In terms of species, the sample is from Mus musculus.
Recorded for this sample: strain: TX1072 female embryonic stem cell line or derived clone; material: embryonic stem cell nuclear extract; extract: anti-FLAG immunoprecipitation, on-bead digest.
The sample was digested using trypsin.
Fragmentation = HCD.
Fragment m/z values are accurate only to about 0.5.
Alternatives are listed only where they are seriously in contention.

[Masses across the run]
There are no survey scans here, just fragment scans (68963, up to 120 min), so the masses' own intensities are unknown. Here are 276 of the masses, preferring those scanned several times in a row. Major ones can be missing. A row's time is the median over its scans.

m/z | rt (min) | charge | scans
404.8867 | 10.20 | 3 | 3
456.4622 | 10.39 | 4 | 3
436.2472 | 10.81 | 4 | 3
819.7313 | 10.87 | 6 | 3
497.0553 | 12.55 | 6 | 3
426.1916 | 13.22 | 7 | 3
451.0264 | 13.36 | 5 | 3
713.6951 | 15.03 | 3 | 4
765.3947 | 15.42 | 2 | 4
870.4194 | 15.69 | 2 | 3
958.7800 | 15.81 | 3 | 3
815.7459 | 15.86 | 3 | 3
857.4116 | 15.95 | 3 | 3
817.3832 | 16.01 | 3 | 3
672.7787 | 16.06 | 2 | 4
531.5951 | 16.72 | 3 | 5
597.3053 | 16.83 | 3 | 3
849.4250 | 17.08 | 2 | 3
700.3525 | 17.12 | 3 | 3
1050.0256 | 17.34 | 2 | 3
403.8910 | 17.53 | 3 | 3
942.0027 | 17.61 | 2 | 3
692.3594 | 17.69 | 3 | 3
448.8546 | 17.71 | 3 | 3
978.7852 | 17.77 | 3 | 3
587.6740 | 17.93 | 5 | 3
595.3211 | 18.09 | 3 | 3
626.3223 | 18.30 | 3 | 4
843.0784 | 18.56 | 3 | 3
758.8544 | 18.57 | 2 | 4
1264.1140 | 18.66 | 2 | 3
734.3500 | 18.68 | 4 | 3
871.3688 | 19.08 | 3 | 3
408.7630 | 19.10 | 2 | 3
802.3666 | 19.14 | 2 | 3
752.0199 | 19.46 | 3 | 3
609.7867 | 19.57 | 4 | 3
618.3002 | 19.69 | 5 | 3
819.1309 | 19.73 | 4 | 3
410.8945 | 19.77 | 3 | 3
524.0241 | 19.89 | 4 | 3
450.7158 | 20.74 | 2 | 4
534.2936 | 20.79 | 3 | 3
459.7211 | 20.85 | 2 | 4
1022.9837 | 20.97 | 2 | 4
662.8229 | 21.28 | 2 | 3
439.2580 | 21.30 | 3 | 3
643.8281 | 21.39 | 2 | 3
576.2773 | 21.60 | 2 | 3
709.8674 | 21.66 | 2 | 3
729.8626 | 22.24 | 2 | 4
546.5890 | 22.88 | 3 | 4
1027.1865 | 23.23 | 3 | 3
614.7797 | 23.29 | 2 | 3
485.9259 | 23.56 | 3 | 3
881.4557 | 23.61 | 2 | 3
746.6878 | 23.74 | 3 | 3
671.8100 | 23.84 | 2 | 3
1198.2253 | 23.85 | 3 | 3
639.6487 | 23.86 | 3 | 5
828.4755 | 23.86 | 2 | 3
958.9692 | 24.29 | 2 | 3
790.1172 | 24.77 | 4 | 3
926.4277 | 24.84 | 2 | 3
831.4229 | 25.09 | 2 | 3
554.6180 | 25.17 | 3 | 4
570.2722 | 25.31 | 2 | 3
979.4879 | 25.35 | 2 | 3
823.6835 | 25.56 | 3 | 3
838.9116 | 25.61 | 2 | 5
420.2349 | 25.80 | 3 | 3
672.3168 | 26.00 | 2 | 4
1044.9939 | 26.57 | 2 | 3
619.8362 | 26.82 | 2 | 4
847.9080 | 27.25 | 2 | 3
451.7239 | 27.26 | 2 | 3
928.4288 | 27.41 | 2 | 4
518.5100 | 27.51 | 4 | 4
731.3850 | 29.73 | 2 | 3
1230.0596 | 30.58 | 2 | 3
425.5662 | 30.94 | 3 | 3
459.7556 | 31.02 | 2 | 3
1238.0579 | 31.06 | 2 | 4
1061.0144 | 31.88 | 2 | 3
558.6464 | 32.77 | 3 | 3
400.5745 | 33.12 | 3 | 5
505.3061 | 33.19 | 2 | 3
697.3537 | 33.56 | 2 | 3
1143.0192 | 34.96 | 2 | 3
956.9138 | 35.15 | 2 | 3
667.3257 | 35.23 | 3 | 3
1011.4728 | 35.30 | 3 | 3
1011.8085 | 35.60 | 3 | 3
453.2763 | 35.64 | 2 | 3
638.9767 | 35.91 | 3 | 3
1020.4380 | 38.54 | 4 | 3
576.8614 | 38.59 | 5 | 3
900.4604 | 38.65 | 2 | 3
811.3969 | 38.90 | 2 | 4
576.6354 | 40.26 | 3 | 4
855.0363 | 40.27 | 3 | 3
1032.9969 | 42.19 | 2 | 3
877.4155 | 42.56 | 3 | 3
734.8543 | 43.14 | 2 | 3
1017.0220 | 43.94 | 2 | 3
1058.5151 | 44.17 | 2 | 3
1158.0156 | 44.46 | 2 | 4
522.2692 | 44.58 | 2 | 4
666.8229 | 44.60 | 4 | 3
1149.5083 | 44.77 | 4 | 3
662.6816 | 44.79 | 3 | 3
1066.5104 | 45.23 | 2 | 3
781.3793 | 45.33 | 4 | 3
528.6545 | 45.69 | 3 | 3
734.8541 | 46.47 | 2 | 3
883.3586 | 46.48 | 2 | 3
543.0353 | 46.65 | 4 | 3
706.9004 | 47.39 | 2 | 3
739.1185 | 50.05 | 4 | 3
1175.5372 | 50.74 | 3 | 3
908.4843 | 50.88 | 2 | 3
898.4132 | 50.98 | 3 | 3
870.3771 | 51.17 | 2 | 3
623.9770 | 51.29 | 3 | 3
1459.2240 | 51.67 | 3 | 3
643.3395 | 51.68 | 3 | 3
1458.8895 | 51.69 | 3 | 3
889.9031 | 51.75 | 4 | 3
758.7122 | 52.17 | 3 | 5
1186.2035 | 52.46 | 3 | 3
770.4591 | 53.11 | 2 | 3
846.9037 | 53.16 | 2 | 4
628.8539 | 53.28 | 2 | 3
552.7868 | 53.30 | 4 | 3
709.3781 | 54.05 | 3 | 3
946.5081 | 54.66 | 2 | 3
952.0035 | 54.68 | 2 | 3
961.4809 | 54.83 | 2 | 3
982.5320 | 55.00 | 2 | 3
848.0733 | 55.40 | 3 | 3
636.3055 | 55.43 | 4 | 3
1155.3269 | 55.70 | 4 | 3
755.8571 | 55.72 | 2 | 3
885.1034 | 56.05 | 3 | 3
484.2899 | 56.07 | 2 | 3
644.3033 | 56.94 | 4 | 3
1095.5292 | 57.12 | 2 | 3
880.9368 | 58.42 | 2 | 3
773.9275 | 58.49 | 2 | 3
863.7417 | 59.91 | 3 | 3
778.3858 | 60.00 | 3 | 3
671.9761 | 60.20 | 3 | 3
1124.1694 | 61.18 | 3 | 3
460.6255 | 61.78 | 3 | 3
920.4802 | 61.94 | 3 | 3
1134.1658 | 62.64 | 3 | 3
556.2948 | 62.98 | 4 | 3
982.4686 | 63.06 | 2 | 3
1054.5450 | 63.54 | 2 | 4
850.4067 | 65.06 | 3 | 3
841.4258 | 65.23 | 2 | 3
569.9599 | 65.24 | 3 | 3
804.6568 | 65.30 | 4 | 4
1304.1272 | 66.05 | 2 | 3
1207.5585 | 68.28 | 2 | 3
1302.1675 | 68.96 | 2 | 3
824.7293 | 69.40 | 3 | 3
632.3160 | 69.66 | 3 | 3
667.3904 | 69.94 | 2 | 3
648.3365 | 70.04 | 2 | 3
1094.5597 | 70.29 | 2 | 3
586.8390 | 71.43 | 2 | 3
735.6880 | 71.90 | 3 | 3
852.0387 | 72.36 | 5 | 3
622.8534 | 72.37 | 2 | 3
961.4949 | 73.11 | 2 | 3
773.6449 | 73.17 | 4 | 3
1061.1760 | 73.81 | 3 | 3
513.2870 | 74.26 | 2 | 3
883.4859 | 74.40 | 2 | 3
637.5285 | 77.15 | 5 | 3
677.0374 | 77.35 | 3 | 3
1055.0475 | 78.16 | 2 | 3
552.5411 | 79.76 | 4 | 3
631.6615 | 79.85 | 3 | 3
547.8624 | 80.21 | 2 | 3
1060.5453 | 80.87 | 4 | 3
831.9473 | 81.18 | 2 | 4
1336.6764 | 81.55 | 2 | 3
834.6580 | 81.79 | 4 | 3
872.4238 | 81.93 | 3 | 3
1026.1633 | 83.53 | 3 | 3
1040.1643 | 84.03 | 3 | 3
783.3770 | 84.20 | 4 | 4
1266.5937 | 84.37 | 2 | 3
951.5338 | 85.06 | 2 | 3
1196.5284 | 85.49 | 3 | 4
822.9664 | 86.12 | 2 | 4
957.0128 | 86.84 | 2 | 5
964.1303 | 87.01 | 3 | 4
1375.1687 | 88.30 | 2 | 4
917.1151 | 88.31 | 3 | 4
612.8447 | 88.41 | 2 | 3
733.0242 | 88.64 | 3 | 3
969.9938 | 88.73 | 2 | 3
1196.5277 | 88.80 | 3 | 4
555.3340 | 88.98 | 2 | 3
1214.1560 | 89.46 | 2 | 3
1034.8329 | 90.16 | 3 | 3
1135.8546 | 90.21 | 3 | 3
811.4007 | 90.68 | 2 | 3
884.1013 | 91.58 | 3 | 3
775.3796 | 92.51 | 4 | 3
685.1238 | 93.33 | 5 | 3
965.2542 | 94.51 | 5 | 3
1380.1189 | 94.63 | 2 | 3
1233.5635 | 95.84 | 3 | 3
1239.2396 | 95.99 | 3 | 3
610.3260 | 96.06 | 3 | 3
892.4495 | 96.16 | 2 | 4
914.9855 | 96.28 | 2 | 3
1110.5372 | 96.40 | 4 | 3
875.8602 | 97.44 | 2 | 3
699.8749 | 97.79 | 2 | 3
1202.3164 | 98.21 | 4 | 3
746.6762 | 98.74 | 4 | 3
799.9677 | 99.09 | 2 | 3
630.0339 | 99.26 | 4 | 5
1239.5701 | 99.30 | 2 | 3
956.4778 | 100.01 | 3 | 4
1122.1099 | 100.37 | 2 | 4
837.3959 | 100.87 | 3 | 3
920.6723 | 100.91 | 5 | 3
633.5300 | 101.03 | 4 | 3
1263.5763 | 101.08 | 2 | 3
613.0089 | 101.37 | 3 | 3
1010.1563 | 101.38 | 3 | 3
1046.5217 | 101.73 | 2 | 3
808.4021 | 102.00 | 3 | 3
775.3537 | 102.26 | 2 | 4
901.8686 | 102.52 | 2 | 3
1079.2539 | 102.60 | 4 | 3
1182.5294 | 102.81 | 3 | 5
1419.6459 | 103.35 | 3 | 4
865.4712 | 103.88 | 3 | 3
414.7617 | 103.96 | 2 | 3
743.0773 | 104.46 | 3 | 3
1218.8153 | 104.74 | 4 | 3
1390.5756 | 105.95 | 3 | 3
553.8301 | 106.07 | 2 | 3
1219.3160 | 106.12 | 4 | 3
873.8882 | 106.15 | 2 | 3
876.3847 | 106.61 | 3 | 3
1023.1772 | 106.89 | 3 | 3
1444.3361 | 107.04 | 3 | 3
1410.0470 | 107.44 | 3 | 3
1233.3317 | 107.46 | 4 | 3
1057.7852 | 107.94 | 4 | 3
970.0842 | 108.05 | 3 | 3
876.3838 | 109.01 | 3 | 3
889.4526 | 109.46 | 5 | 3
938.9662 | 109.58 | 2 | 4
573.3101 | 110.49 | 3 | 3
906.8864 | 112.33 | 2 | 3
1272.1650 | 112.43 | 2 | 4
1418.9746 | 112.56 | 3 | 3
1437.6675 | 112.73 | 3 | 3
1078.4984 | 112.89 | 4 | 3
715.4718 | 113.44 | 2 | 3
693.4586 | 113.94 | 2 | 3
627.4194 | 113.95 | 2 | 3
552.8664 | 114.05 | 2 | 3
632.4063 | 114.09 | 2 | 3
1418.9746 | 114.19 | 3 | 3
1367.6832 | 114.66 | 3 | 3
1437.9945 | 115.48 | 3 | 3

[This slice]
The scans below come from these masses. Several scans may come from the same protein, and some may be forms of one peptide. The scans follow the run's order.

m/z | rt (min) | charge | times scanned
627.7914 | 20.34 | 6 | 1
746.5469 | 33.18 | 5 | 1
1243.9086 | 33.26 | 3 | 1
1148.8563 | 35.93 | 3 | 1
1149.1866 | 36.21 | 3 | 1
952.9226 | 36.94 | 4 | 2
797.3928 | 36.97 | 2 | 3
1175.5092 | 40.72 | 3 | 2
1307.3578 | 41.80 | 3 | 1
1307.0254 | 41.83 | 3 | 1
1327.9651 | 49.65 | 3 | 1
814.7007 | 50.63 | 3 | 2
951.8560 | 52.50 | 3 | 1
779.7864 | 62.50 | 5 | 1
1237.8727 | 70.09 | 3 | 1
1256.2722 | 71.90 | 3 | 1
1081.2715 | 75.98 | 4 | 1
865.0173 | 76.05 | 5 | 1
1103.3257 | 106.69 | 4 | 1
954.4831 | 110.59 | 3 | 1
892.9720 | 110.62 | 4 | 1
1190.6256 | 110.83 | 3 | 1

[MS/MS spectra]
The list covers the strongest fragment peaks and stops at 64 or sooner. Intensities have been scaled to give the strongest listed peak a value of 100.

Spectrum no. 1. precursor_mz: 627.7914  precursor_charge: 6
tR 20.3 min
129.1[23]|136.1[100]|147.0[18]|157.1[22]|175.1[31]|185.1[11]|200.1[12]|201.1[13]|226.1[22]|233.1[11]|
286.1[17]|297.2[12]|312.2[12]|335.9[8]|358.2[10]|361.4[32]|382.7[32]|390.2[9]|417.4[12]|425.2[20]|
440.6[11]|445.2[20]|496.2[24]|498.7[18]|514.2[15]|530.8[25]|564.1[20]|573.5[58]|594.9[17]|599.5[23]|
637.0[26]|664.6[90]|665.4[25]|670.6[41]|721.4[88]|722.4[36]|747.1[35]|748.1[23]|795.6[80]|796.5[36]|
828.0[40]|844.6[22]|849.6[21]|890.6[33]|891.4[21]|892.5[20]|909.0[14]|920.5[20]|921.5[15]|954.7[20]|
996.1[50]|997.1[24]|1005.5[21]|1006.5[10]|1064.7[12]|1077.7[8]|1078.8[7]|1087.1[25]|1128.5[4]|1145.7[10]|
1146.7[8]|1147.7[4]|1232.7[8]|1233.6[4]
Shortlist: {"SSEPVR[+0.9840]EDSSGMHHENQTYPPYSPQAQPQAIHR": "long shot, 25%", "SSEPVREDSSGMHHEN[+0.9840]QTYPPYSPQAQPQAIHR": "long shot, 5%", "SSEPVREDSSGMHHENQ[+0.9840]TYPPYSPQAQPQAIHR": "long shot, 5%"}
Localization is not certain.
Identified fragments under the best match: 312.2 = y2; 425.2 = y3; 496.2 = y4; 721.4 = y6; 361.4 = y6^2; 849.6 = y7; 920.5 = y8; 1145.7 = y10; 573.5 = y10^2; 1232.7 = y11; 747.1 = y13^2; 795.6 = y14^2; 1005.5 = b18^2; 670.6 = b18^3; 1087.1 = b19^2; 1128.5 = y10-NH3; 286.1 = b3-H2O; 147.0 = a2; 157.1 = b2-H2O or y1-H2O; 175.1 = y1 or b2; 890.6 = b16^2 or y23-H2O^3; 954.7 = y25^3 or b17^2; 136.1 = Imm-Y; 722.4 = y6 iso1; 921.5 = y8 iso1; 1146.7 = y10 iso1; 1233.6 = y11 iso1

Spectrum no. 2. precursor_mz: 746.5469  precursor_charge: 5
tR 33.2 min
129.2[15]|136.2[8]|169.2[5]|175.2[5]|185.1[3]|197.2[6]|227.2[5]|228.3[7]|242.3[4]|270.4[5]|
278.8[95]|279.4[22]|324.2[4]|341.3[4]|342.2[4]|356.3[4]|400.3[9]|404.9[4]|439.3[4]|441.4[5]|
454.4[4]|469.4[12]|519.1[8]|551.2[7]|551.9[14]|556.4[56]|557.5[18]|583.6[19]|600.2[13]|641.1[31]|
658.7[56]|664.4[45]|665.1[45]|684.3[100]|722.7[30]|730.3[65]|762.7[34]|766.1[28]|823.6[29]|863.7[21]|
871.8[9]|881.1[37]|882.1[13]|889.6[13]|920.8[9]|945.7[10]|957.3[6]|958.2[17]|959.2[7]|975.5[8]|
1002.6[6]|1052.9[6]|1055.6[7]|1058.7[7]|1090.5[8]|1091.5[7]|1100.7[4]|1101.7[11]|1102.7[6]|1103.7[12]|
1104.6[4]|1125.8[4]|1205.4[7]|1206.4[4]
Shortlist: {"KVQIPVSHPDPEPVSDNEDDSYDEEVHDPRAGR": "near certain, 99%"}
Identified fragments: 175.2 = y1; 556.4 = y5; 278.8 = y5^2; 404.9 = y7^2; 454.4 = y8^2; 583.6 = y10^2; 641.1 = y11^2; 722.7 = y12^2; 766.1 = y13^2; 823.6 = y14^2; 881.1 = y15^2; 945.7 = y16^2; 1002.6 = y17^2; 1103.7 = y19^2; 228.3 = b2; 356.3 = b3; 469.4 = b4; 889.6 = b8; 1101.7 = b10; 600.2 = b11^2; 664.4 = b12^2; 762.7 = b14^2; 863.7 = b16^2; 920.8 = b17^2; 136.2 = Imm-Y; 557.5 = y5 iso1; 1102.7 = b10 iso1

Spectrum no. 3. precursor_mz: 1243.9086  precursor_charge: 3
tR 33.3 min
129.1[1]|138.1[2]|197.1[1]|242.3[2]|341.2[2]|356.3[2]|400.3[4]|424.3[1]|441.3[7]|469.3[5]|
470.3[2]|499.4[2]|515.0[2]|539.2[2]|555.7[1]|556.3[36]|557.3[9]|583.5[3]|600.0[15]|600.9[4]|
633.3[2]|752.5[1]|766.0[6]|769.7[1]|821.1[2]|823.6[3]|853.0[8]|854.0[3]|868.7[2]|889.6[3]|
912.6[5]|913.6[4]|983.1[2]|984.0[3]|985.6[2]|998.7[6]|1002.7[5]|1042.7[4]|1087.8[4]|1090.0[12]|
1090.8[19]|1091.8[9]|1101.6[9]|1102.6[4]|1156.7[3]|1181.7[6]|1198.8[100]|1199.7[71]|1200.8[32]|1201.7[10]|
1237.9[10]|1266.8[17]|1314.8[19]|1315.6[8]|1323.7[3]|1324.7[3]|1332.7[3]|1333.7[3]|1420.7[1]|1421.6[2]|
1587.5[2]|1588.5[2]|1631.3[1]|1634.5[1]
Shortlist: {"KVQIPVSHPDPEPVSDNEDDSYDEEVHDPRAGR selected as M+1": "very likely, 90%"}
Identified fragments: 556.3 = y5; 583.5 = y10^2; 766.0 = y13^2; 823.6 = y14^2; 1002.7 = y17^2; 1314.8 = y23^2; 1087.8 = y29^3; 356.3 = b3; 469.3 = b4; 752.5 = b7; 1101.6 = b10; 1198.8 = b11; 600.0 = b11^2; 1042.7 = b19^2; 1587.5 = b28^2; 1181.7 = b11-NH3; 1090.8 = b29^3 or b20-H2O^2; 1237.9 = prec-H2O^3; 470.3 = b4 iso1; 557.3 = y5 iso1; 1102.6 = b10 iso1; 1199.7 = b11 iso1

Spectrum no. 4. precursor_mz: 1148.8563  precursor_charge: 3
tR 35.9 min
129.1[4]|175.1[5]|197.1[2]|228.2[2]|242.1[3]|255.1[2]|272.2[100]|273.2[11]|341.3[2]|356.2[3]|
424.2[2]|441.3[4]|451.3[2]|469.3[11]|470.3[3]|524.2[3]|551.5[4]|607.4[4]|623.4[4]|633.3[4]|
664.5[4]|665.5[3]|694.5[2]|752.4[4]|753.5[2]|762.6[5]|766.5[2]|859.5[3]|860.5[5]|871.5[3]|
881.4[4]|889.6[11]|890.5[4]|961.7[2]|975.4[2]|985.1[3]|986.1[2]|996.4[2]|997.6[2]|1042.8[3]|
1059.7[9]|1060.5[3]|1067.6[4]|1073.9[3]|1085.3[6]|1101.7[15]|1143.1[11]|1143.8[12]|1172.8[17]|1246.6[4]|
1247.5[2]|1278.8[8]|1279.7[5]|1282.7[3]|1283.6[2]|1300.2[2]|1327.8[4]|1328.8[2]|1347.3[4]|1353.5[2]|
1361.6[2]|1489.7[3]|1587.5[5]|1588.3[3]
Against scan 2, the neutral mass is about 284.15 Da lighter. Shared peaks include scan 2's b2, b3, b4, b8, b10, b12^2 and y1. Shifted by that mass, divided by the ion's charge: that scan's y5 to 272.2 (y2 here), y17^2 to 860.5 (y14^2 here).
Shortlist: {"KVQIPVSHPDPEPVSDNEDDSYDEEVHDPR": "near certain, 99%"}
Identified fragments: 175.1 = y1; 272.2 = y2; 524.2 = y4; 623.4 = y5; 881.4 = y7; 996.4 = y8; 1246.6 = y10; 1361.6 = y11; 860.5 = y14^2; 1059.7 = y18^2; 1172.8 = y20^2; 1278.8 = y22^2; 228.2 = b2; 356.2 = b3; 469.3 = b4; 665.5 = b6; 889.6 = b8; 1101.7 = b10; 551.5 = b10^2; 1327.8 = b12; 664.5 = b12^2; 985.1 = b18^2; 1042.8 = b19^2; 1143.8 = b21^2; 1282.7 = b23^2; 871.5 = b8-H2O; 1143.1 = prec-H2O^3; 470.3 = b4 iso1; 890.5 = b8 iso1; 1247.5 = y10 iso1; 1328.8 = b12 iso1

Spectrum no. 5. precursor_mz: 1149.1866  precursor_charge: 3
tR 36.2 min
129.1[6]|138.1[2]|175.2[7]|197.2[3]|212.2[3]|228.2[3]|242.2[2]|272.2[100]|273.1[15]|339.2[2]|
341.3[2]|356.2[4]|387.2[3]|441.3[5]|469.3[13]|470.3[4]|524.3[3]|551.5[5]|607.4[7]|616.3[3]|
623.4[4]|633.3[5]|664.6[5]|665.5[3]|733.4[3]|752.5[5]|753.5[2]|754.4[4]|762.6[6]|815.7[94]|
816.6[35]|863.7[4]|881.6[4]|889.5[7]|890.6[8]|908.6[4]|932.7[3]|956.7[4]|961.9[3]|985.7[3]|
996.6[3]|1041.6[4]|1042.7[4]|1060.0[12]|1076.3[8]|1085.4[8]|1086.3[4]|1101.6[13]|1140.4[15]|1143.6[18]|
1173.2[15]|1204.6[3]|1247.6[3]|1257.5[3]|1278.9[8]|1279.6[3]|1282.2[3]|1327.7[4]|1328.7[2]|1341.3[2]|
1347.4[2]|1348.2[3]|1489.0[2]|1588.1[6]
Compared with scan 4, this peptide measures about 0.99 Da heavier. Recurring here: that scan's y2, y4, y5, y7, y8, y18^2, y20^2 and y22^2.
Shortlist: {"KVQIPVSHPDPEPVSDN[+0.9840]EDDSYDEEVHDPR": "toss-up, 60%"}
Identified fragments: 175.2 = y1; 272.2 = y2; 387.2 = y3; 524.3 = y4; 623.4 = y5; 881.6 = y7; 996.6 = y8; 961.9 = y16^2; 1060.0 = y18^2; 1173.2 = y20^2; 1278.9 = y22^2; 228.2 = b2; 356.2 = b3; 469.3 = b4; 665.5 = b6; 889.5 = b8; 1101.6 = b10; 551.5 = b10^2; 1327.7 = b12; 985.7 = b18^2; 339.2 = b3-NH3; 1085.4 = b29-H2O^3; 470.3 = b4 iso1; 1328.7 = b12 iso1

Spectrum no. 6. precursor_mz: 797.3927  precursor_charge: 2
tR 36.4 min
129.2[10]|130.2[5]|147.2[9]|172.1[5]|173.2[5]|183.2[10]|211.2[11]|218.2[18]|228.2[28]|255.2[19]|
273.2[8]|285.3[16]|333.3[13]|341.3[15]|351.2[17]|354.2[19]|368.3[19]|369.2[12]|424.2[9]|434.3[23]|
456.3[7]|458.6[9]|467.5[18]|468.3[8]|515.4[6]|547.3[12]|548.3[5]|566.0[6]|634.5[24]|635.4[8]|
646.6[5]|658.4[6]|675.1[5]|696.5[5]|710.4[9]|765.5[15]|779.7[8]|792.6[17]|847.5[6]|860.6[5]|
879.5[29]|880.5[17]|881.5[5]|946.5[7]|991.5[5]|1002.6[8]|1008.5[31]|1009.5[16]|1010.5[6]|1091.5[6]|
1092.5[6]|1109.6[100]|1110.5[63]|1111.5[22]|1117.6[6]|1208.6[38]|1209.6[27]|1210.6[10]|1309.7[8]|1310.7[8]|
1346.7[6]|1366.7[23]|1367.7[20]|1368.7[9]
Shortlist: {"INGTVTENMSLTDAK": "near certain, 99%"}
Identified fragments: 147.2 = y1; 218.2 = y2; 333.3 = y3; 434.3 = y4; 547.3 = y5; 634.5 = y6; 765.5 = y7; 879.5 = y8; 1008.5 = y9; 1109.6 = y10; 1208.6 = y11; 1309.7 = y12; 1366.7 = y13; 228.2 = b2; 285.3 = b3; 129.2 = y1-H2O; 991.5 = y9-NH3; 1091.5 = y10-H2O; 1092.5 = y10-NH3; 646.6 = y12-H2O^2; 675.1 = y13-H2O^2; 211.2 = b2-NH3; 368.3 = b4-H2O; 548.3 = y5 iso1; 635.4 = y6 iso1; 880.5 = y8 iso1; 1009.5 = y9 iso1; 1110.5 = y10 iso1; 1209.6 = y11 iso1; 1310.7 = y12 iso1; 1367.7 = y13 iso1

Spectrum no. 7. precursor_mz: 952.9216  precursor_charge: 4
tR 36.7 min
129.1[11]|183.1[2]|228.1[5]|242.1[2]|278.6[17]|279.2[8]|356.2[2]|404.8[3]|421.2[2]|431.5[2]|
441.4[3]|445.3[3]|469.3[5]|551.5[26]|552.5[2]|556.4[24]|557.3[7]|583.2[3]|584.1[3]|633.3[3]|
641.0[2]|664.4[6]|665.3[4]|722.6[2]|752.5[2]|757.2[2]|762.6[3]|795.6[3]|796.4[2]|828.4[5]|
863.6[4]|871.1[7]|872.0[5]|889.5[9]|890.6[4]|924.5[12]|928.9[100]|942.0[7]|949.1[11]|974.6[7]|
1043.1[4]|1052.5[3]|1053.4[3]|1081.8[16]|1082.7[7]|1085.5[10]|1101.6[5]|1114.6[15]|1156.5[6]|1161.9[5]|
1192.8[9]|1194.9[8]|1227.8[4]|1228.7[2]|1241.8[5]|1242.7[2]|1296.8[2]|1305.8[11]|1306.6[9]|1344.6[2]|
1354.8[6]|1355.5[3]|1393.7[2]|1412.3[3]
Shortlist: none found

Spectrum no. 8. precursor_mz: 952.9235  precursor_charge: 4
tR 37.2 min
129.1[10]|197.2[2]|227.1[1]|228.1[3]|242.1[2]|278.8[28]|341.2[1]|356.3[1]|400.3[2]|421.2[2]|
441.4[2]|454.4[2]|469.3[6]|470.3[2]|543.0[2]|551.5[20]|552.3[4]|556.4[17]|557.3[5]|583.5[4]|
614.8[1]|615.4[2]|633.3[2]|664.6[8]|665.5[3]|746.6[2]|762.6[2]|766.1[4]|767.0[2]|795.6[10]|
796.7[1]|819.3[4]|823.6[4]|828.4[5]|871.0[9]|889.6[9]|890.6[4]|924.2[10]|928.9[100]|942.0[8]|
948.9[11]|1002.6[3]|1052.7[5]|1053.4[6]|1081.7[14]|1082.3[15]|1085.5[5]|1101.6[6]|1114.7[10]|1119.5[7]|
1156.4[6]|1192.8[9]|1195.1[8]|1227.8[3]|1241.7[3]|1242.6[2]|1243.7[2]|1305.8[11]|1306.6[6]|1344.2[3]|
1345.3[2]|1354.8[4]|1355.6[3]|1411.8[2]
Relative to scan 2, the neutral mass is about 79.97 Da heavier. The peaks in common include scan 2's b12^2, y5, y5^2, y8^2, y10^2, y13^2, y14^2 and y17^2.
Shortlist: {"KVQIPVSHPDPEPVS[+79.9663]DNEDDSYDEEVHDPRAGR": "very likely, 85%"}
Identified fragments: 556.4 = y5; 278.8 = y5^2; 454.4 = y8^2; 583.5 = y10^2; 766.1 = y13^2; 823.6 = y14^2; 1002.6 = y17^2; 1241.7 = y21^2; 1354.8 = y23^2; 1227.8 = y32^3; 228.1 = b2; 356.3 = b3; 469.3 = b4; 889.6 = b8; 1101.6 = b10; 551.5 = b10^2; 664.6 = b12^2; 1052.7 = b28-H3PO4^3; 795.6 = y21-H3PO4^3 or y20^3; 871.0 = y23-H3PO4^3 or y22^3; 1192.8 = y21-H3PO4^2 or y20^2; 1305.8 = y23-H3PO4^2 or y22^2; 928.9 = prec-H3PO4^4; 948.9 = prec-H2O^4; 470.3 = b4 iso1; 557.3 = y5 iso1; 890.6 = b8 iso1

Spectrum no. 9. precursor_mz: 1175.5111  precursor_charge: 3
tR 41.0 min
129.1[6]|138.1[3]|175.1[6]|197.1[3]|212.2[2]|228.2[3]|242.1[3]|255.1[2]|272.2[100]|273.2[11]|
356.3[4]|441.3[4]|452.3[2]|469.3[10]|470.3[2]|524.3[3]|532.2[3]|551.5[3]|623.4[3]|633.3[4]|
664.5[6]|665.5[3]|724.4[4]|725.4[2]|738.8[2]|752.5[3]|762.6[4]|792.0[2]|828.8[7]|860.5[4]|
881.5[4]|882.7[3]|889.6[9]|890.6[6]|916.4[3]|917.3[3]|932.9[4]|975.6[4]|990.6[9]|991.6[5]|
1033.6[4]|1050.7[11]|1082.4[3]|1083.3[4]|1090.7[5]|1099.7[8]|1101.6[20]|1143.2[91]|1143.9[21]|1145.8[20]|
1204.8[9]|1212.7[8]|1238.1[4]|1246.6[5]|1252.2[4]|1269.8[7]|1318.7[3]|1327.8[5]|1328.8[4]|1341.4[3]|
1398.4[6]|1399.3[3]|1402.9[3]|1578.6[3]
Against scan 4, the neutral mass is about 79.96 Da heavier. Recurring here: scan 4's b12^2, y1, y2, y4, y5, y7, y10 and y14^2. Shifted by that mass, divided by the ion's charge: that scan's y20^2 to 1212.7, y22^2 to 1318.7.
Shortlist: {"KVQIPVSHPDPEPVS[+79.9663]DNEDDSYDEEVHDPR": "very likely, 95%"}
Identified fragments: 175.1 = y1; 272.2 = y2; 524.3 = y4; 623.4 = y5; 881.5 = y7; 1246.6 = y10; 738.8 = y12^2; 860.5 = y14^2; 1212.7 = y20^2; 1318.7 = y22^2; 228.2 = b2; 356.3 = b3; 469.3 = b4; 665.5 = b6; 889.6 = b8; 1101.6 = b10; 551.5 = b10^2; 1327.8 = b12; 664.5 = b12^2; 762.6 = b14^2; 1269.8 = y22-H3PO4^2; 452.3 = b4-NH3; 1033.6 = b19-H3PO4^2; 1402.9 = b25-H3PO4^2; 1050.7 = y18-H3PO4^2 or y17^2; 1143.2 = prec-H3PO4^3; 470.3 = b4 iso1; 890.6 = b8 iso1; 1328.8 = b12 iso1

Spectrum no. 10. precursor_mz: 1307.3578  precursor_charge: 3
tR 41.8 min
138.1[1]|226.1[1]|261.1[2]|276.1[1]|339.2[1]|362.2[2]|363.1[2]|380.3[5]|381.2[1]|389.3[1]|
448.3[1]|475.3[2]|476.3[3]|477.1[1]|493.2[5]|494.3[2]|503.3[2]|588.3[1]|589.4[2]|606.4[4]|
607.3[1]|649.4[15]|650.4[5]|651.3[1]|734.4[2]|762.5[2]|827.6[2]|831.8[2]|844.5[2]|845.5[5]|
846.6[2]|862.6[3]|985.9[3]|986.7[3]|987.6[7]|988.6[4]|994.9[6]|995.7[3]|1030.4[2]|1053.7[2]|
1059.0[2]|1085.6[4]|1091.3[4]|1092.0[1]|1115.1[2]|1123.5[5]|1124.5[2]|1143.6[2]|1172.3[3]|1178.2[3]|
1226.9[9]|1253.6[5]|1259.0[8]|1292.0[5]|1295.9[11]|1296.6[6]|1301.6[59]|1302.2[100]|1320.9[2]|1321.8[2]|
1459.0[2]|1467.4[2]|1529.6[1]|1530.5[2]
Shortlist: {"QNHILKQPALGHPGQ[+0.9840]RPDKEPNLAYEPQLPYIEK": "toss-up, 50%", "QNHILKQPALGHPGQRPDKEPNLAYEPQLPYIEK selected as M+1": "long shot, 20%", "QNHILKQPALGHPGQRPDKEPN[+0.9840]LAYEPQLPYIEK": "long shot, 5%"}
Identified fragments under the best match: 389.3 = y3; 649.4 = y5; 762.5 = y6; 987.6 = y8; 1226.9 = y32^3; 380.3 = b3; 493.2 = b4; 606.4 = b5; 734.4 = b6; 862.6 = b7; 1172.3 = b21^2; 1467.4 = b26^2; 363.1 = b3-NH3; 476.3 = b4-NH3; 589.4 = b5-NH3; 844.5 = b7-H2O; 845.5 = b7-NH3; 1259.0 = b33^3 or y33-H2O^3; 1301.6 = prec-H2O^3; 381.2 = b3 iso1; 477.1 = b4-NH3 iso1; 494.3 = b4 iso1; 607.3 = b5 iso1; 650.4 = y5 iso1; 846.6 = b7-NH3 iso1; 988.6 = y8 iso1

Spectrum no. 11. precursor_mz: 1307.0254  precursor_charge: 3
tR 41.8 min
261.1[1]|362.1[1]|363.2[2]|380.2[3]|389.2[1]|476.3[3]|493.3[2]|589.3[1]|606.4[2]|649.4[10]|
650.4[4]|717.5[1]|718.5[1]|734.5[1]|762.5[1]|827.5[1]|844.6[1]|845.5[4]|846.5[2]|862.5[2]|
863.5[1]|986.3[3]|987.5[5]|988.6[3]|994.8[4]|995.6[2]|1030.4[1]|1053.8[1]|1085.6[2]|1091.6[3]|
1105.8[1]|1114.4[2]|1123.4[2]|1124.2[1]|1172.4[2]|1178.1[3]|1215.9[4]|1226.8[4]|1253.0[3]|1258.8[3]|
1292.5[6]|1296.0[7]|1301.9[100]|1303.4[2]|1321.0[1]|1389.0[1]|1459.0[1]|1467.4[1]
Shortlist: {"QNHILKQPALGHPGQRPDKEPNLAYEPQLPYIEK": "very likely, 90%"}
Identified fragments: 649.4 = y5; 762.5 = y6; 987.5 = y8; 380.2 = b3; 493.3 = b4; 606.4 = b5; 734.5 = b6; 862.5 = b7; 994.8 = b18^2; 476.3 = b4-NH3; 845.5 = b7-NH3; 650.4 = y5 iso1; 846.5 = b7-NH3 iso1; 863.5 = b7 iso1; 988.6 = y8 iso1

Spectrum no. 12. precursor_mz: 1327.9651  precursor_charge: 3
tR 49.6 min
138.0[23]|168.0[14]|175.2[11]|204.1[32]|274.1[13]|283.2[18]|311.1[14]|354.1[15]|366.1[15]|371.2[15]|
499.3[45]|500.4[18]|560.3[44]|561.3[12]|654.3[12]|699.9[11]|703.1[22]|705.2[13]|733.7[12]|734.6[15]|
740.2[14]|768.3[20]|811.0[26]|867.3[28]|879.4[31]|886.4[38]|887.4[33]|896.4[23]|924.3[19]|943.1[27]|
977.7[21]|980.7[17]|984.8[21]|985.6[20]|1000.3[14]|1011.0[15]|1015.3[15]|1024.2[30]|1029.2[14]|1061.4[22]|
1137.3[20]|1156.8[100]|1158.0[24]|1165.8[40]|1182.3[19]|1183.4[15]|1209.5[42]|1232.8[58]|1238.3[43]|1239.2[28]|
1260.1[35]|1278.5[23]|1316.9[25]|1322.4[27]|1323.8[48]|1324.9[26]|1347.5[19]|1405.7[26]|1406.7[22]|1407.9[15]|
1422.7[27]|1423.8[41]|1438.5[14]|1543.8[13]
Shortlist: {"FYSQQNQPNLDTQSGPESLLNSQSSESKPQTPSQTK selected as M+1": "likely, 75%", "FYSQQNQPNLDTQSGPESLLNSQSSESKPQ[+0.9840]TPSQTK": "long shot, 5%"}
A deamidated peptide is hard to tell from a heavier isotope of the unmodified one.
Identified fragments under the best match: 560.3 = y5; 886.4 = y8; 703.1 = y13^2; 924.3 = y17^2; 980.7 = y18^2; 1024.2 = y19^2; 1137.3 = y21^2; 1165.8 = y22^2; 1209.5 = y23^2; 1323.8 = y25^2; 311.1 = b2; 654.3 = b5; 768.3 = b6; 896.4 = b7; 1156.8 = y22-H2O^2; 879.4 = b7-NH3; 283.2 = a2; 561.3 = y5 iso1

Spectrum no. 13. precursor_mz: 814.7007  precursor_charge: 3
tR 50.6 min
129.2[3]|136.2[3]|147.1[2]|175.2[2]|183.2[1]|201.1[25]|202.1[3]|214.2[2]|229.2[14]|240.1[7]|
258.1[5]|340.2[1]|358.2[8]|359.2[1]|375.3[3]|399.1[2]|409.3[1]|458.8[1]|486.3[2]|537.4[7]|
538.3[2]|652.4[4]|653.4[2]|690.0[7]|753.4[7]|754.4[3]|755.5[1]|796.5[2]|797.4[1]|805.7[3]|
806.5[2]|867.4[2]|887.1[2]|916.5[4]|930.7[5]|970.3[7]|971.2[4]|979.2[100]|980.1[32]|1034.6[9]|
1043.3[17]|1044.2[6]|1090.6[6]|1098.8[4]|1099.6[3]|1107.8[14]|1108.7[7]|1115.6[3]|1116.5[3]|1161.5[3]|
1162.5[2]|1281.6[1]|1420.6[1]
Shortlist: {"DLEQPSYRYEASSYTDQFSR": "near certain, 99%"}
Identified fragments: 175.2 = y1; 409.3 = y3; 537.4 = y4; 753.4 = y6; 916.5 = y7; 1090.6 = y9; 1161.5 = y10; 805.7 = y13^2; 930.7 = y15^2; 979.2 = y16^2; 1043.3 = y17^2; 1107.8 = y18^2; 229.2 = b2; 358.2 = b3; 486.3 = b4; 1281.6 = b10; 796.5 = y13-H2O^2; 201.1 = a2; 136.2 = Imm-Y; 359.2 = b3 iso1; 538.3 = y4 iso1; 754.4 = y6 iso1; 1162.5 = y10 iso1

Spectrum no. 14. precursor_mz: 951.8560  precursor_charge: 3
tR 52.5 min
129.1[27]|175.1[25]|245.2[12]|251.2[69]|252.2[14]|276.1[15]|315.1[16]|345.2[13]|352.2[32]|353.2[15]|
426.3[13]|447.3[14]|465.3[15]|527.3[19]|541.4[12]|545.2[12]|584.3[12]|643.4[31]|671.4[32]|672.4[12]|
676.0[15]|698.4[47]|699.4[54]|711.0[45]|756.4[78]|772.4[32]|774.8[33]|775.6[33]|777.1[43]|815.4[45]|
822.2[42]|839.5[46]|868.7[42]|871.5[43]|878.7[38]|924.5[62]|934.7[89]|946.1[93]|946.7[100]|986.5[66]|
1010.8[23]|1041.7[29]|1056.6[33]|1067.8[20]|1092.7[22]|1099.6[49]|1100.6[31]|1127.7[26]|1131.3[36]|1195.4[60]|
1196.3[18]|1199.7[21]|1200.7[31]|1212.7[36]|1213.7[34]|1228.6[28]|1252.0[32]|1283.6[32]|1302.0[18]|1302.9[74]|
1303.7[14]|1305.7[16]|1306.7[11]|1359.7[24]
Shortlist: {"LHTIKQIIDQDKHALLDVTPNAVDR": "near certain, 99%"}
Identified fragments: 175.1 = y1; 671.4 = y6; 772.4 = y7; 871.5 = y8; 986.5 = y9; 1099.6 = y10; 1212.7 = y11; 1283.6 = y12; 711.0 = y13^2; 774.8 = y14^2; 1010.8 = y18^2; 1131.3 = y20^2; 1195.4 = y21^2; 1252.0 = y22^2; 868.7 = y23^3; 251.2 = b2; 352.2 = b3; 465.3 = b4; 1305.7 = b11; 934.7 = b16^2; 1041.7 = b18^2; 447.3 = b4-H2O; 777.1 = b13-H2O^2; 946.1 = prec-H2O^3; 672.4 = y6 iso1; 1100.6 = y10 iso1; 1213.7 = y11 iso1; 1306.7 = b11 iso1

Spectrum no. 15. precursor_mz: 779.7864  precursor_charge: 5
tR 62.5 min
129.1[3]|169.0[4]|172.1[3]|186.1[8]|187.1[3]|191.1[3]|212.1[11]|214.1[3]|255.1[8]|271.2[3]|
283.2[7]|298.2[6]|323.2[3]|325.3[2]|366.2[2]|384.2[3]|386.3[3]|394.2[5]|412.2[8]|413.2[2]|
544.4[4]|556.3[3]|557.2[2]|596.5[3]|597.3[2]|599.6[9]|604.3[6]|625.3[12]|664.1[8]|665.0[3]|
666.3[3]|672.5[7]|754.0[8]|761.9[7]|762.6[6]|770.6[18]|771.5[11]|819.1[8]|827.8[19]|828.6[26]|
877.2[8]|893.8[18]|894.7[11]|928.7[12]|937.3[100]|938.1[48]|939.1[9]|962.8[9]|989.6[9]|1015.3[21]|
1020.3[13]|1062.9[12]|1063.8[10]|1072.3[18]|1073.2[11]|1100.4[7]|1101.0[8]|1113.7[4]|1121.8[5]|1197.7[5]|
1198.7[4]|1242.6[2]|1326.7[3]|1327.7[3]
Shortlist: {"GGPAEGQLQENDRVAMVNGVSMDNVEHAFAVQQLRK": "near certain, 99%"}
Identified fragments: 544.4 = y4; 672.5 = y5; 386.3 = y6^2; 989.6 = y8; 1197.7 = y10; 599.6 = y10^2; 1326.7 = y11; 664.1 = y11^2; 770.6 = y13^2; 893.8 = y15^2; 937.3 = y16^2; 1015.3 = y18^2; 1072.3 = y19^2; 212.1 = b3; 283.2 = b4; 412.2 = b5; 877.2 = b17^2; 962.8 = b19^2; 129.1 = y1-H2O; 394.2 = b5-H2O; 255.1 = a4; 384.2 = a5; 827.8 = b16^2 or y14^2; 413.2 = b5 iso1; 1198.7 = y10 iso1; 1327.7 = y11 iso1

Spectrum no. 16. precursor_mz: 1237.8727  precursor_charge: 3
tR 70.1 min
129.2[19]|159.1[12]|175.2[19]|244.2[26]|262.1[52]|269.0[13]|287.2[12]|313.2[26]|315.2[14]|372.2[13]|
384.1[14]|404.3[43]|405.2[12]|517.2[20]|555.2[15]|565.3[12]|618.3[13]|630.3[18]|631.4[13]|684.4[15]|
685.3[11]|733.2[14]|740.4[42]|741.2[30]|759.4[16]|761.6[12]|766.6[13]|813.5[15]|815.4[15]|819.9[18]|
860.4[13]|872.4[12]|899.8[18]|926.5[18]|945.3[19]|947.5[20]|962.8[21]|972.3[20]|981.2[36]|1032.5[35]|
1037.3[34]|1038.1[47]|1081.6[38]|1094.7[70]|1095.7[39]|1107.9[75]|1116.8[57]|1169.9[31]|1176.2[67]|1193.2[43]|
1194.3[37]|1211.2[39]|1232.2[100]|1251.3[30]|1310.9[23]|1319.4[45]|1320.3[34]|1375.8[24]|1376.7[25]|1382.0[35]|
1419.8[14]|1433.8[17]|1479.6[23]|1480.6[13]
Shortlist: {"ADGATSDDLDLHDDRLSYLSAPGSEYSMYSTDSR selected as M+1": "toss-up, 55%"}
Identified fragments: 175.2 = y1; 262.1 = y2; 565.3 = y5; 555.2 = y9^2; 1479.6 = y13; 740.4 = y13^2; 1193.2 = y21^2; 1319.4 = y23^2; 1375.8 = y24^2; 315.2 = b4; 618.3 = b7; 733.2 = b8; 899.8 = b17^2; 981.2 = b18^2; 1037.3 = b19^2; 1116.8 = b21^2; 159.1 = a2; 287.2 = a4; 244.2 = b3 or y2-H2O; 1480.6 = y13 iso1

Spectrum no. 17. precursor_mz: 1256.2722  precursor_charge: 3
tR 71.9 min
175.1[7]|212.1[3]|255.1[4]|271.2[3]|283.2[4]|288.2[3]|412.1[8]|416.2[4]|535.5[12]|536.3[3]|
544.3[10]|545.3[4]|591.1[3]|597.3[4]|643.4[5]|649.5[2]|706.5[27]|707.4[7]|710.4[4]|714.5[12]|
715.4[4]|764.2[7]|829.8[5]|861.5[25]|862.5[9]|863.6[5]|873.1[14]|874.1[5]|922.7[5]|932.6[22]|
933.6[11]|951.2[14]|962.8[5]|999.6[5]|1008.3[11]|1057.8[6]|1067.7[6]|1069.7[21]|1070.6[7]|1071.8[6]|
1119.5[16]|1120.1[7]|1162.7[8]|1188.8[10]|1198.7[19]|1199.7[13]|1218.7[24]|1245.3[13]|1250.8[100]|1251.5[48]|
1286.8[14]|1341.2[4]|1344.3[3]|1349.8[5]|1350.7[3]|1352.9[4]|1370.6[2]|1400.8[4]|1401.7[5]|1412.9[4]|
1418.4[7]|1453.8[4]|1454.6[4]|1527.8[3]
Compared with scan 15, the neutral mass is about 128.10 Da lighter. Shared peaks include that scan's b3, b4 and b5. Moved by the same mass, divided by the ion's charge: that scan's y4 to 416.2 (y3 here), y5 to 544.3 (y4 here), y8 to 861.5 (y7 here), y10 to 1069.7 (y9 here), y10^2 to 535.5 (y9^2 here).
Shortlist: {"GGPAEGQLQENDRVAMVNGVSMDNVEHAFAVQQLR": "near certain, 99%"}
Identified fragments: 175.1 = y1; 288.2 = y2; 416.2 = y3; 544.3 = y4; 643.4 = y5; 714.5 = y6; 861.5 = y7; 932.6 = y8; 1069.7 = y9; 535.5 = y9^2; 1198.7 = y10; 649.5 = y11^2; 706.5 = y12^2; 764.2 = y13^2; 873.1 = y15^2; 922.7 = y16^2; 951.2 = y17^2; 1008.3 = y18^2; 1400.8 = y25^2; 1119.5 = y30^3; 1162.7 = y31^3; 1218.7 = y33^3; 212.1 = b3; 283.2 = b4; 412.1 = b5; 597.3 = b7; 710.4 = b8; 1349.8 = b26^2; 1418.4 = b27^2; 1453.8 = b28^2; 271.2 = y2-NH3; 255.1 = a4; 545.3 = y4 iso1; 715.4 = y6 iso1; 862.5 = y7 iso1; 933.6 = y8 iso1; 1070.6 = y9 iso1; 1199.7 = y10 iso1

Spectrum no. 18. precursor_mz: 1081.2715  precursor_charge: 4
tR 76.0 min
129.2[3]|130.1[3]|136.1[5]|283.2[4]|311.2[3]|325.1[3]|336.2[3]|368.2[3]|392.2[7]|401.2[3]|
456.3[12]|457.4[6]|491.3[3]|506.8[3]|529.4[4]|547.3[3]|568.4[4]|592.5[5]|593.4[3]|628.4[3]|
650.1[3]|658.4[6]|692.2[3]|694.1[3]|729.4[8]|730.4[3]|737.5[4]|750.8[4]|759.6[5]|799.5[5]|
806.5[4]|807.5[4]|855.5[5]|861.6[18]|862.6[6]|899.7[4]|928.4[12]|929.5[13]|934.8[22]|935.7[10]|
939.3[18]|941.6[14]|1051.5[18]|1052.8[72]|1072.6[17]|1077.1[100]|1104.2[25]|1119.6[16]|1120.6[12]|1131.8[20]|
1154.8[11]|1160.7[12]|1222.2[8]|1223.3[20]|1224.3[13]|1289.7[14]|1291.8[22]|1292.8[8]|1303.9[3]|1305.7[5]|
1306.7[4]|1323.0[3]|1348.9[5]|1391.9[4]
Shortlist: {"DERATLLNVPDLSDSIHSANASERDDISEIQSLASDHSGR selected as M+1": "very likely, 85%"}
Identified fragments: 456.3 = y4; 729.4 = y7; 929.5 = y9; 529.4 = y10^2; 1223.3 = y23^2; 1291.8 = y24^2; 1391.9 = y26^2; 928.4 = y26^3; 1104.2 = y31^3; 401.2 = b3; 799.5 = b7; 506.8 = b9^2; 939.3 = b17^2; 941.6 = b26^3; 1131.8 = b31^3; 1160.7 = b32^3; 1289.7 = b36^3; 861.6 = y24^3 or b16-H2O^2; 1051.5 = y19^2 or b29^3; 730.4 = y7 iso1

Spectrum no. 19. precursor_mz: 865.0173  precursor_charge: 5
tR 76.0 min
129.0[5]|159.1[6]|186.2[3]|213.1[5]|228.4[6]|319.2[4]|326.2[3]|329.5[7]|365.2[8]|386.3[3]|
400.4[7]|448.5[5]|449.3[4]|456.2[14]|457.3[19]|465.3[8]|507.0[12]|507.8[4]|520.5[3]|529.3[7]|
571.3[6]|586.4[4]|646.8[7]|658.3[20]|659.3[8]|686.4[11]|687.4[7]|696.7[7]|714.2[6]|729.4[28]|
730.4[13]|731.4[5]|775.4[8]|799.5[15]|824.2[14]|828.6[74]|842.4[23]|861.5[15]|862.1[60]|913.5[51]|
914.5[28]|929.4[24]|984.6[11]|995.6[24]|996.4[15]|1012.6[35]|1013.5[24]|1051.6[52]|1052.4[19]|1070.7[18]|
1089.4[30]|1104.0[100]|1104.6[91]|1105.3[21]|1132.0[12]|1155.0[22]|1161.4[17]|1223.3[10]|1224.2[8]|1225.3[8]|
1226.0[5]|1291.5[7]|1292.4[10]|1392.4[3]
Shortlist: {"DERATLLNVPDLSDSIHSANASERDDISEIQSLASDHSGR": "very likely, 90%"}
Identified fragments: 319.2 = y3; 456.2 = y4; 571.3 = y5; 658.3 = y6; 729.4 = y7; 365.2 = y7^2; 842.4 = y8; 929.4 = y9; 465.3 = y9^2; 529.3 = y10^2; 1223.3 = y23^2; 1291.5 = y24^2; 1104.0 = y31^3; 686.4 = b6; 799.5 = b7; 400.4 = b7^2; 913.5 = b8; 457.3 = b8^2; 1012.6 = b9; 507.0 = b9^2; 984.6 = a9; 995.6 = b9-NH3 or y28^3; 1051.6 = y19^2 or b29^3; 659.3 = y6 iso1; 730.4 = y7 iso1; 914.5 = b8 iso1; 1013.5 = b9 iso1

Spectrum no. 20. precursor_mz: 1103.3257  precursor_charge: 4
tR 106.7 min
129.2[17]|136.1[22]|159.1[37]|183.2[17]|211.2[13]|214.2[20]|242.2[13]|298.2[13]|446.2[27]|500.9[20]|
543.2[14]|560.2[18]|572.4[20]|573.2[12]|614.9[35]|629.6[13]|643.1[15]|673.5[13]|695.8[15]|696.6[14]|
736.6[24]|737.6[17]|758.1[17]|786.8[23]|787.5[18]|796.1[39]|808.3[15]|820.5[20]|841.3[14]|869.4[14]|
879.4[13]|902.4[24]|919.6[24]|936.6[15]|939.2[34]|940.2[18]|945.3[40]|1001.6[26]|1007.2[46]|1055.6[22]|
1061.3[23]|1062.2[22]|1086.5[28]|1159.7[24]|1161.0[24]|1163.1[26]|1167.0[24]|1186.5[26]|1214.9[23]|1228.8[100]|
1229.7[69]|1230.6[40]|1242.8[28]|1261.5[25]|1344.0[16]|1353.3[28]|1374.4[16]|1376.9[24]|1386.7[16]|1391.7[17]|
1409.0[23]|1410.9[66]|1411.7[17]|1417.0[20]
Shortlist: {"QIIDQDKHALLDVTPNAVDRLN[+0.9840]YAQWYPIVVFLNPDSK": "toss-up, 40%", "QIIDQDKHALLDVTPN[+0.9840]AVDRLNYAQWYPIVVFLNPDSK": "long shot, 20%", "QIIDQDKHALLDVTPNAVDRLNYAQ[+0.9840]WYPIVVFLNPDSK": "long shot, 15%", "QIIDQDKHALLDVTPNAVDR[+0.9840]LNYAQWYPIVVFLNPDSK": "long shot, 10%"}
Localization is not certain.
Identified fragments under the best match: 446.2 = y4; 560.2 = y5; 673.5 = y6; 820.5 = y7; 919.6 = y8; 1228.8 = y11; 614.9 = y11^2; 1391.7 = y12; 1163.1 = y19^2; 1410.9 = y24^2; 242.2 = b2; 796.1 = b14^2; 945.3 = b25^3; 1007.2 = b26^3; 129.2 = y1-H2O; 543.2 = y5-NH3; 214.2 = a2; 1353.3 = b24^2 or y23-H2O^2; 136.1 = Imm-Y; 159.1 = Imm-W; 1229.7 = y11 iso1

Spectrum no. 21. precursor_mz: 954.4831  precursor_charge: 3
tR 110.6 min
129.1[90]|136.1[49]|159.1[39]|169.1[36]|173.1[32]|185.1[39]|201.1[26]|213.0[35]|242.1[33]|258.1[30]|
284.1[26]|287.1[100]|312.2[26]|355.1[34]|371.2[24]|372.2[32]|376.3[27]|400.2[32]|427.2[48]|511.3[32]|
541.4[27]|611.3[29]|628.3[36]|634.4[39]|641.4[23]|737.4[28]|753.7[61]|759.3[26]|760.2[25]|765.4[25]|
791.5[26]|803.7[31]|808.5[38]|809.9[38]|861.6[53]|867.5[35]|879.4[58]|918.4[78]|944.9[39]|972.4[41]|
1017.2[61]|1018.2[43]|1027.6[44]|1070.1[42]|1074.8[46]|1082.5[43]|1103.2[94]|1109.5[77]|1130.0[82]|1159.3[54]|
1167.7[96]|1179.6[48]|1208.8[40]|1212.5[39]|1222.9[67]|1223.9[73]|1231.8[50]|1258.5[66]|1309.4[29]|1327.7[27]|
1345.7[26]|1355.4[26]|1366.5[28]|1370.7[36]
Relative to scan 6, this peptide measures about 1267.66 Da heavier. Recurring here: scan 6's y6, y7, y8, y10, y11, y12 and y13.
Shortlist: {"DGNIQEGDVVLKINGTVTENMSLTDAK": "near certain, 99%"}
Identified fragments: 634.4 = y6; 765.4 = y7; 879.4 = y8; 1109.5 = y10; 1208.8 = y11; 1309.4 = y12; 1366.5 = y13; 861.6 = y16^2; 1017.2 = y19^2; 1074.8 = y20^2; 1103.2 = y21^2; 1167.7 = y22^2; 1231.8 = y23^2; 1345.7 = y25^2; 173.1 = b2; 287.1 = b3; 400.2 = b4; 1027.6 = b10; 129.1 = y1-H2O; 201.1 = y2-NH3; 918.4 = y17^2 or b18-H2O^2

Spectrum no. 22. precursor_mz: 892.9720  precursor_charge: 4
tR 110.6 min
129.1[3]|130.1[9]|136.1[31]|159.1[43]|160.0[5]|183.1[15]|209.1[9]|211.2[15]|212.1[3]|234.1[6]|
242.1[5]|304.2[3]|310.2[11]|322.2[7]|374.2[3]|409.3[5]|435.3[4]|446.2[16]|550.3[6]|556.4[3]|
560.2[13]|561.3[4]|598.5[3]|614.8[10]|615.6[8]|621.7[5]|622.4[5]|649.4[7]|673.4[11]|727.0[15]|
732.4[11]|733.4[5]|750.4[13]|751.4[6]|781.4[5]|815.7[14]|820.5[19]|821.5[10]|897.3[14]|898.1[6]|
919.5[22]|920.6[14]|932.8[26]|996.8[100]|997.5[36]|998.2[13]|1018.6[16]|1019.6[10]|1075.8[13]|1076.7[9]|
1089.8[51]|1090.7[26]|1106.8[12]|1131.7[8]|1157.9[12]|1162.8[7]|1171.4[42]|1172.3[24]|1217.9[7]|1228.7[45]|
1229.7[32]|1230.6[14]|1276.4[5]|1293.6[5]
Shortlist: {"HALLDVTPNAVDRLNYAQWYPIVVFLNPDSK": "near certain, 99%"}
Identified fragments: 234.1 = y2; 446.2 = y4; 560.2 = y5; 673.4 = y6; 820.5 = y7; 919.5 = y8; 1018.6 = y9; 1228.7 = y11; 209.1 = b2; 322.2 = b3; 435.3 = b4; 550.3 = b5; 649.4 = b6; 750.4 = b7; 815.7 = b15^2; 897.3 = b16^2; 932.8 = b17^2; 996.8 = b18^2; 1089.8 = b19^2; 727.0 = b19^3; 1171.4 = b20^2; 1276.4 = b22^2; 129.1 = y1-H2O; 130.1 = y1-NH3; 304.2 = b3-H2O; 732.4 = b7-H2O; 614.8 = y11^2 or b12-H2O^2; 136.1 = Imm-Y; 159.1 = Imm-W; 561.3 = y5 iso1; 733.4 = b7-H2O iso1; 751.4 = b7 iso1; 821.5 = y7 iso1; 920.6 = y8 iso1; 1019.6 = y9 iso1; 1229.7 = y11 iso1

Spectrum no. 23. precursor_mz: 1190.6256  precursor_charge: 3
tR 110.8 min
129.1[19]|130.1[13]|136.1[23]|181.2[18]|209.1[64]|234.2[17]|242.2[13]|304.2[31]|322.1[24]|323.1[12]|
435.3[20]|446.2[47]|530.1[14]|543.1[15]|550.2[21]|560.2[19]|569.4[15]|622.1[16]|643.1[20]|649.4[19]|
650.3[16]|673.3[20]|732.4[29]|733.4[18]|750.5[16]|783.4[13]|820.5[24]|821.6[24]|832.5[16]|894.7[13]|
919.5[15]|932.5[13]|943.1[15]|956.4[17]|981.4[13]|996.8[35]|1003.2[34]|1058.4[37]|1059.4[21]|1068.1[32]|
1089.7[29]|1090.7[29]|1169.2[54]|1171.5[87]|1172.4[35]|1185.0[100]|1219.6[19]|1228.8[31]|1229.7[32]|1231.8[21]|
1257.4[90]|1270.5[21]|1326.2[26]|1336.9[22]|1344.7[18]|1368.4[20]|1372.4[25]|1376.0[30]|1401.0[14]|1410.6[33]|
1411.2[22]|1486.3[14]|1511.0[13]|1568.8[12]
Shortlist: {"HALLDVTPNAVDRLNYAQWYPIVVFLNPDSK selected as M+1": "likely, 80%", "HALLDVTPNAVDRLNYAQ[+0.9840]WYPIVVFLNPDSK": "long shot, 5%"}
A deamidated peptide is hard to tell from a heavier isotope of the unmodified one.
Identified fragments under the best match: 234.2 = y2; 446.2 = y4; 560.2 = y5; 673.3 = y6; 820.5 = y7; 919.5 = y8; 1228.8 = y11; 1410.6 = y24^2; 209.1 = b2; 322.1 = b3; 435.3 = b4; 550.2 = b5; 649.4 = b6; 750.5 = b7; 932.5 = b17^2; 622.1 = b17^3; 996.8 = b18^2; 1089.7 = b19^2; 1171.5 = b20^2; 1326.2 = b23^2; 129.1 = y1-H2O; 304.2 = b3-H2O; 732.4 = b7-H2O; 1229.7 = b12-NH3; 181.2 = a2; 1219.6 = y20^2 or b21^2; 136.1 = Imm-Y

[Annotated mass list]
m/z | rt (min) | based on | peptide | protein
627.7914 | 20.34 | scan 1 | SSEPVR[+0.9840]EDSSGMHHENQTYPPYSPQAQPQAIHR (only a guess) | Tjp1, if the peptide is right
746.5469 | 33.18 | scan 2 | KVQIPVSHPDPEPVSDNEDDSYDEEVHDPRAGR | Tjp1
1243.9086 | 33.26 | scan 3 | KVQIPVSHPDPEPVSDNEDDSYDEEVHDPRAGR selected as M+1 | Tjp1
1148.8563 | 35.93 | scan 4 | KVQIPVSHPDPEPVSDNEDDSYDEEVHDPR | Tjp1
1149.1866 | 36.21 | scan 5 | KVQIPVSHPDPEPVSDN[+0.9840]EDDSYDEEVHDPR (uncertain) | Tjp1, if the peptide is right
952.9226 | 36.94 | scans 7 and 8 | KVQIPVSHPDPEPVS[+79.9663]DNEDDSYDEEVHDPRAGR | Tjp1
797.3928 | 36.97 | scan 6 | INGTVTENMSLTDAK | Tjp1
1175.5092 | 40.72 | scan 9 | KVQIPVSHPDPEPVS[+79.9663]DNEDDSYDEEVHDPR | Tjp1
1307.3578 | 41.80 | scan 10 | QNHILKQPALGHPGQ[+0.9840]RPDKEPNLAYEPQLPYIEK (only a guess) | Tjp1, if the peptide is right
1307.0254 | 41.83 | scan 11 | QNHILKQPALGHPGQRPDKEPNLAYEPQLPYIEK | Tjp1
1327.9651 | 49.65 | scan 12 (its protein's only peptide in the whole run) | FYSQQNQPNLDTQSGPESLLNSQSSESKPQTPSQTK selected as M+1 (uncertain) | Zmym3, if the peptide is right (rests on one peptide)
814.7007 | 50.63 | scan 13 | DLEQPSYRYEASSYTDQFSR | a variant or close relative of Tjp1
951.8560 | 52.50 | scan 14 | LHTIKQIIDQDKHALLDVTPNAVDR | Tjp1
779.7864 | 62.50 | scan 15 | GGPAEGQLQENDRVAMVNGVSMDNVEHAFAVQQLRK | Tjp1
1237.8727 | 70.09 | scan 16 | ADGATSDDLDLHDDRLSYLSAPGSEYSMYSTDSR selected as M+1 (uncertain) | Tjp1, if the peptide is right
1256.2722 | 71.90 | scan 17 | GGPAEGQLQENDRVAMVNGVSMDNVEHAFAVQQLR | Tjp1
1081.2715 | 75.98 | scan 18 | DERATLLNVPDLSDSIHSANASERDDISEIQSLASDHSGR selected as M+1 | Tjp1
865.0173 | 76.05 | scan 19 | DERATLLNVPDLSDSIHSANASERDDISEIQSLASDHSGR | Tjp1
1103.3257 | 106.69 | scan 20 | QIIDQDKHALLDVTPNAVDRLN[+0.9840]YAQWYPIVVFLNPDSK (only a guess) | Tjp1, if the peptide is right
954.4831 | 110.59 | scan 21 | DGNIQEGDVVLKINGTVTENMSLTDAK | Tjp1
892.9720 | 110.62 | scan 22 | HALLDVTPNAVDRLNYAQWYPIVVFLNPDSK | Tjp1
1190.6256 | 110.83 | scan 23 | HALLDVTPNAVDRLNYAQWYPIVVFLNPDSK selected as M+1 (uncertain) | Tjp1

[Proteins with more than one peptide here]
- Scans 2, 3, 4, 6, 8, 9, 11, 13, 14, 15, 17, 18, 19, 21, 22 and 23: 11 peptides of Tight junction protein 1 (Tjp1, P39447) or of its close relatives. Scans 1, 5, 10, 16 and 20 may belong here too.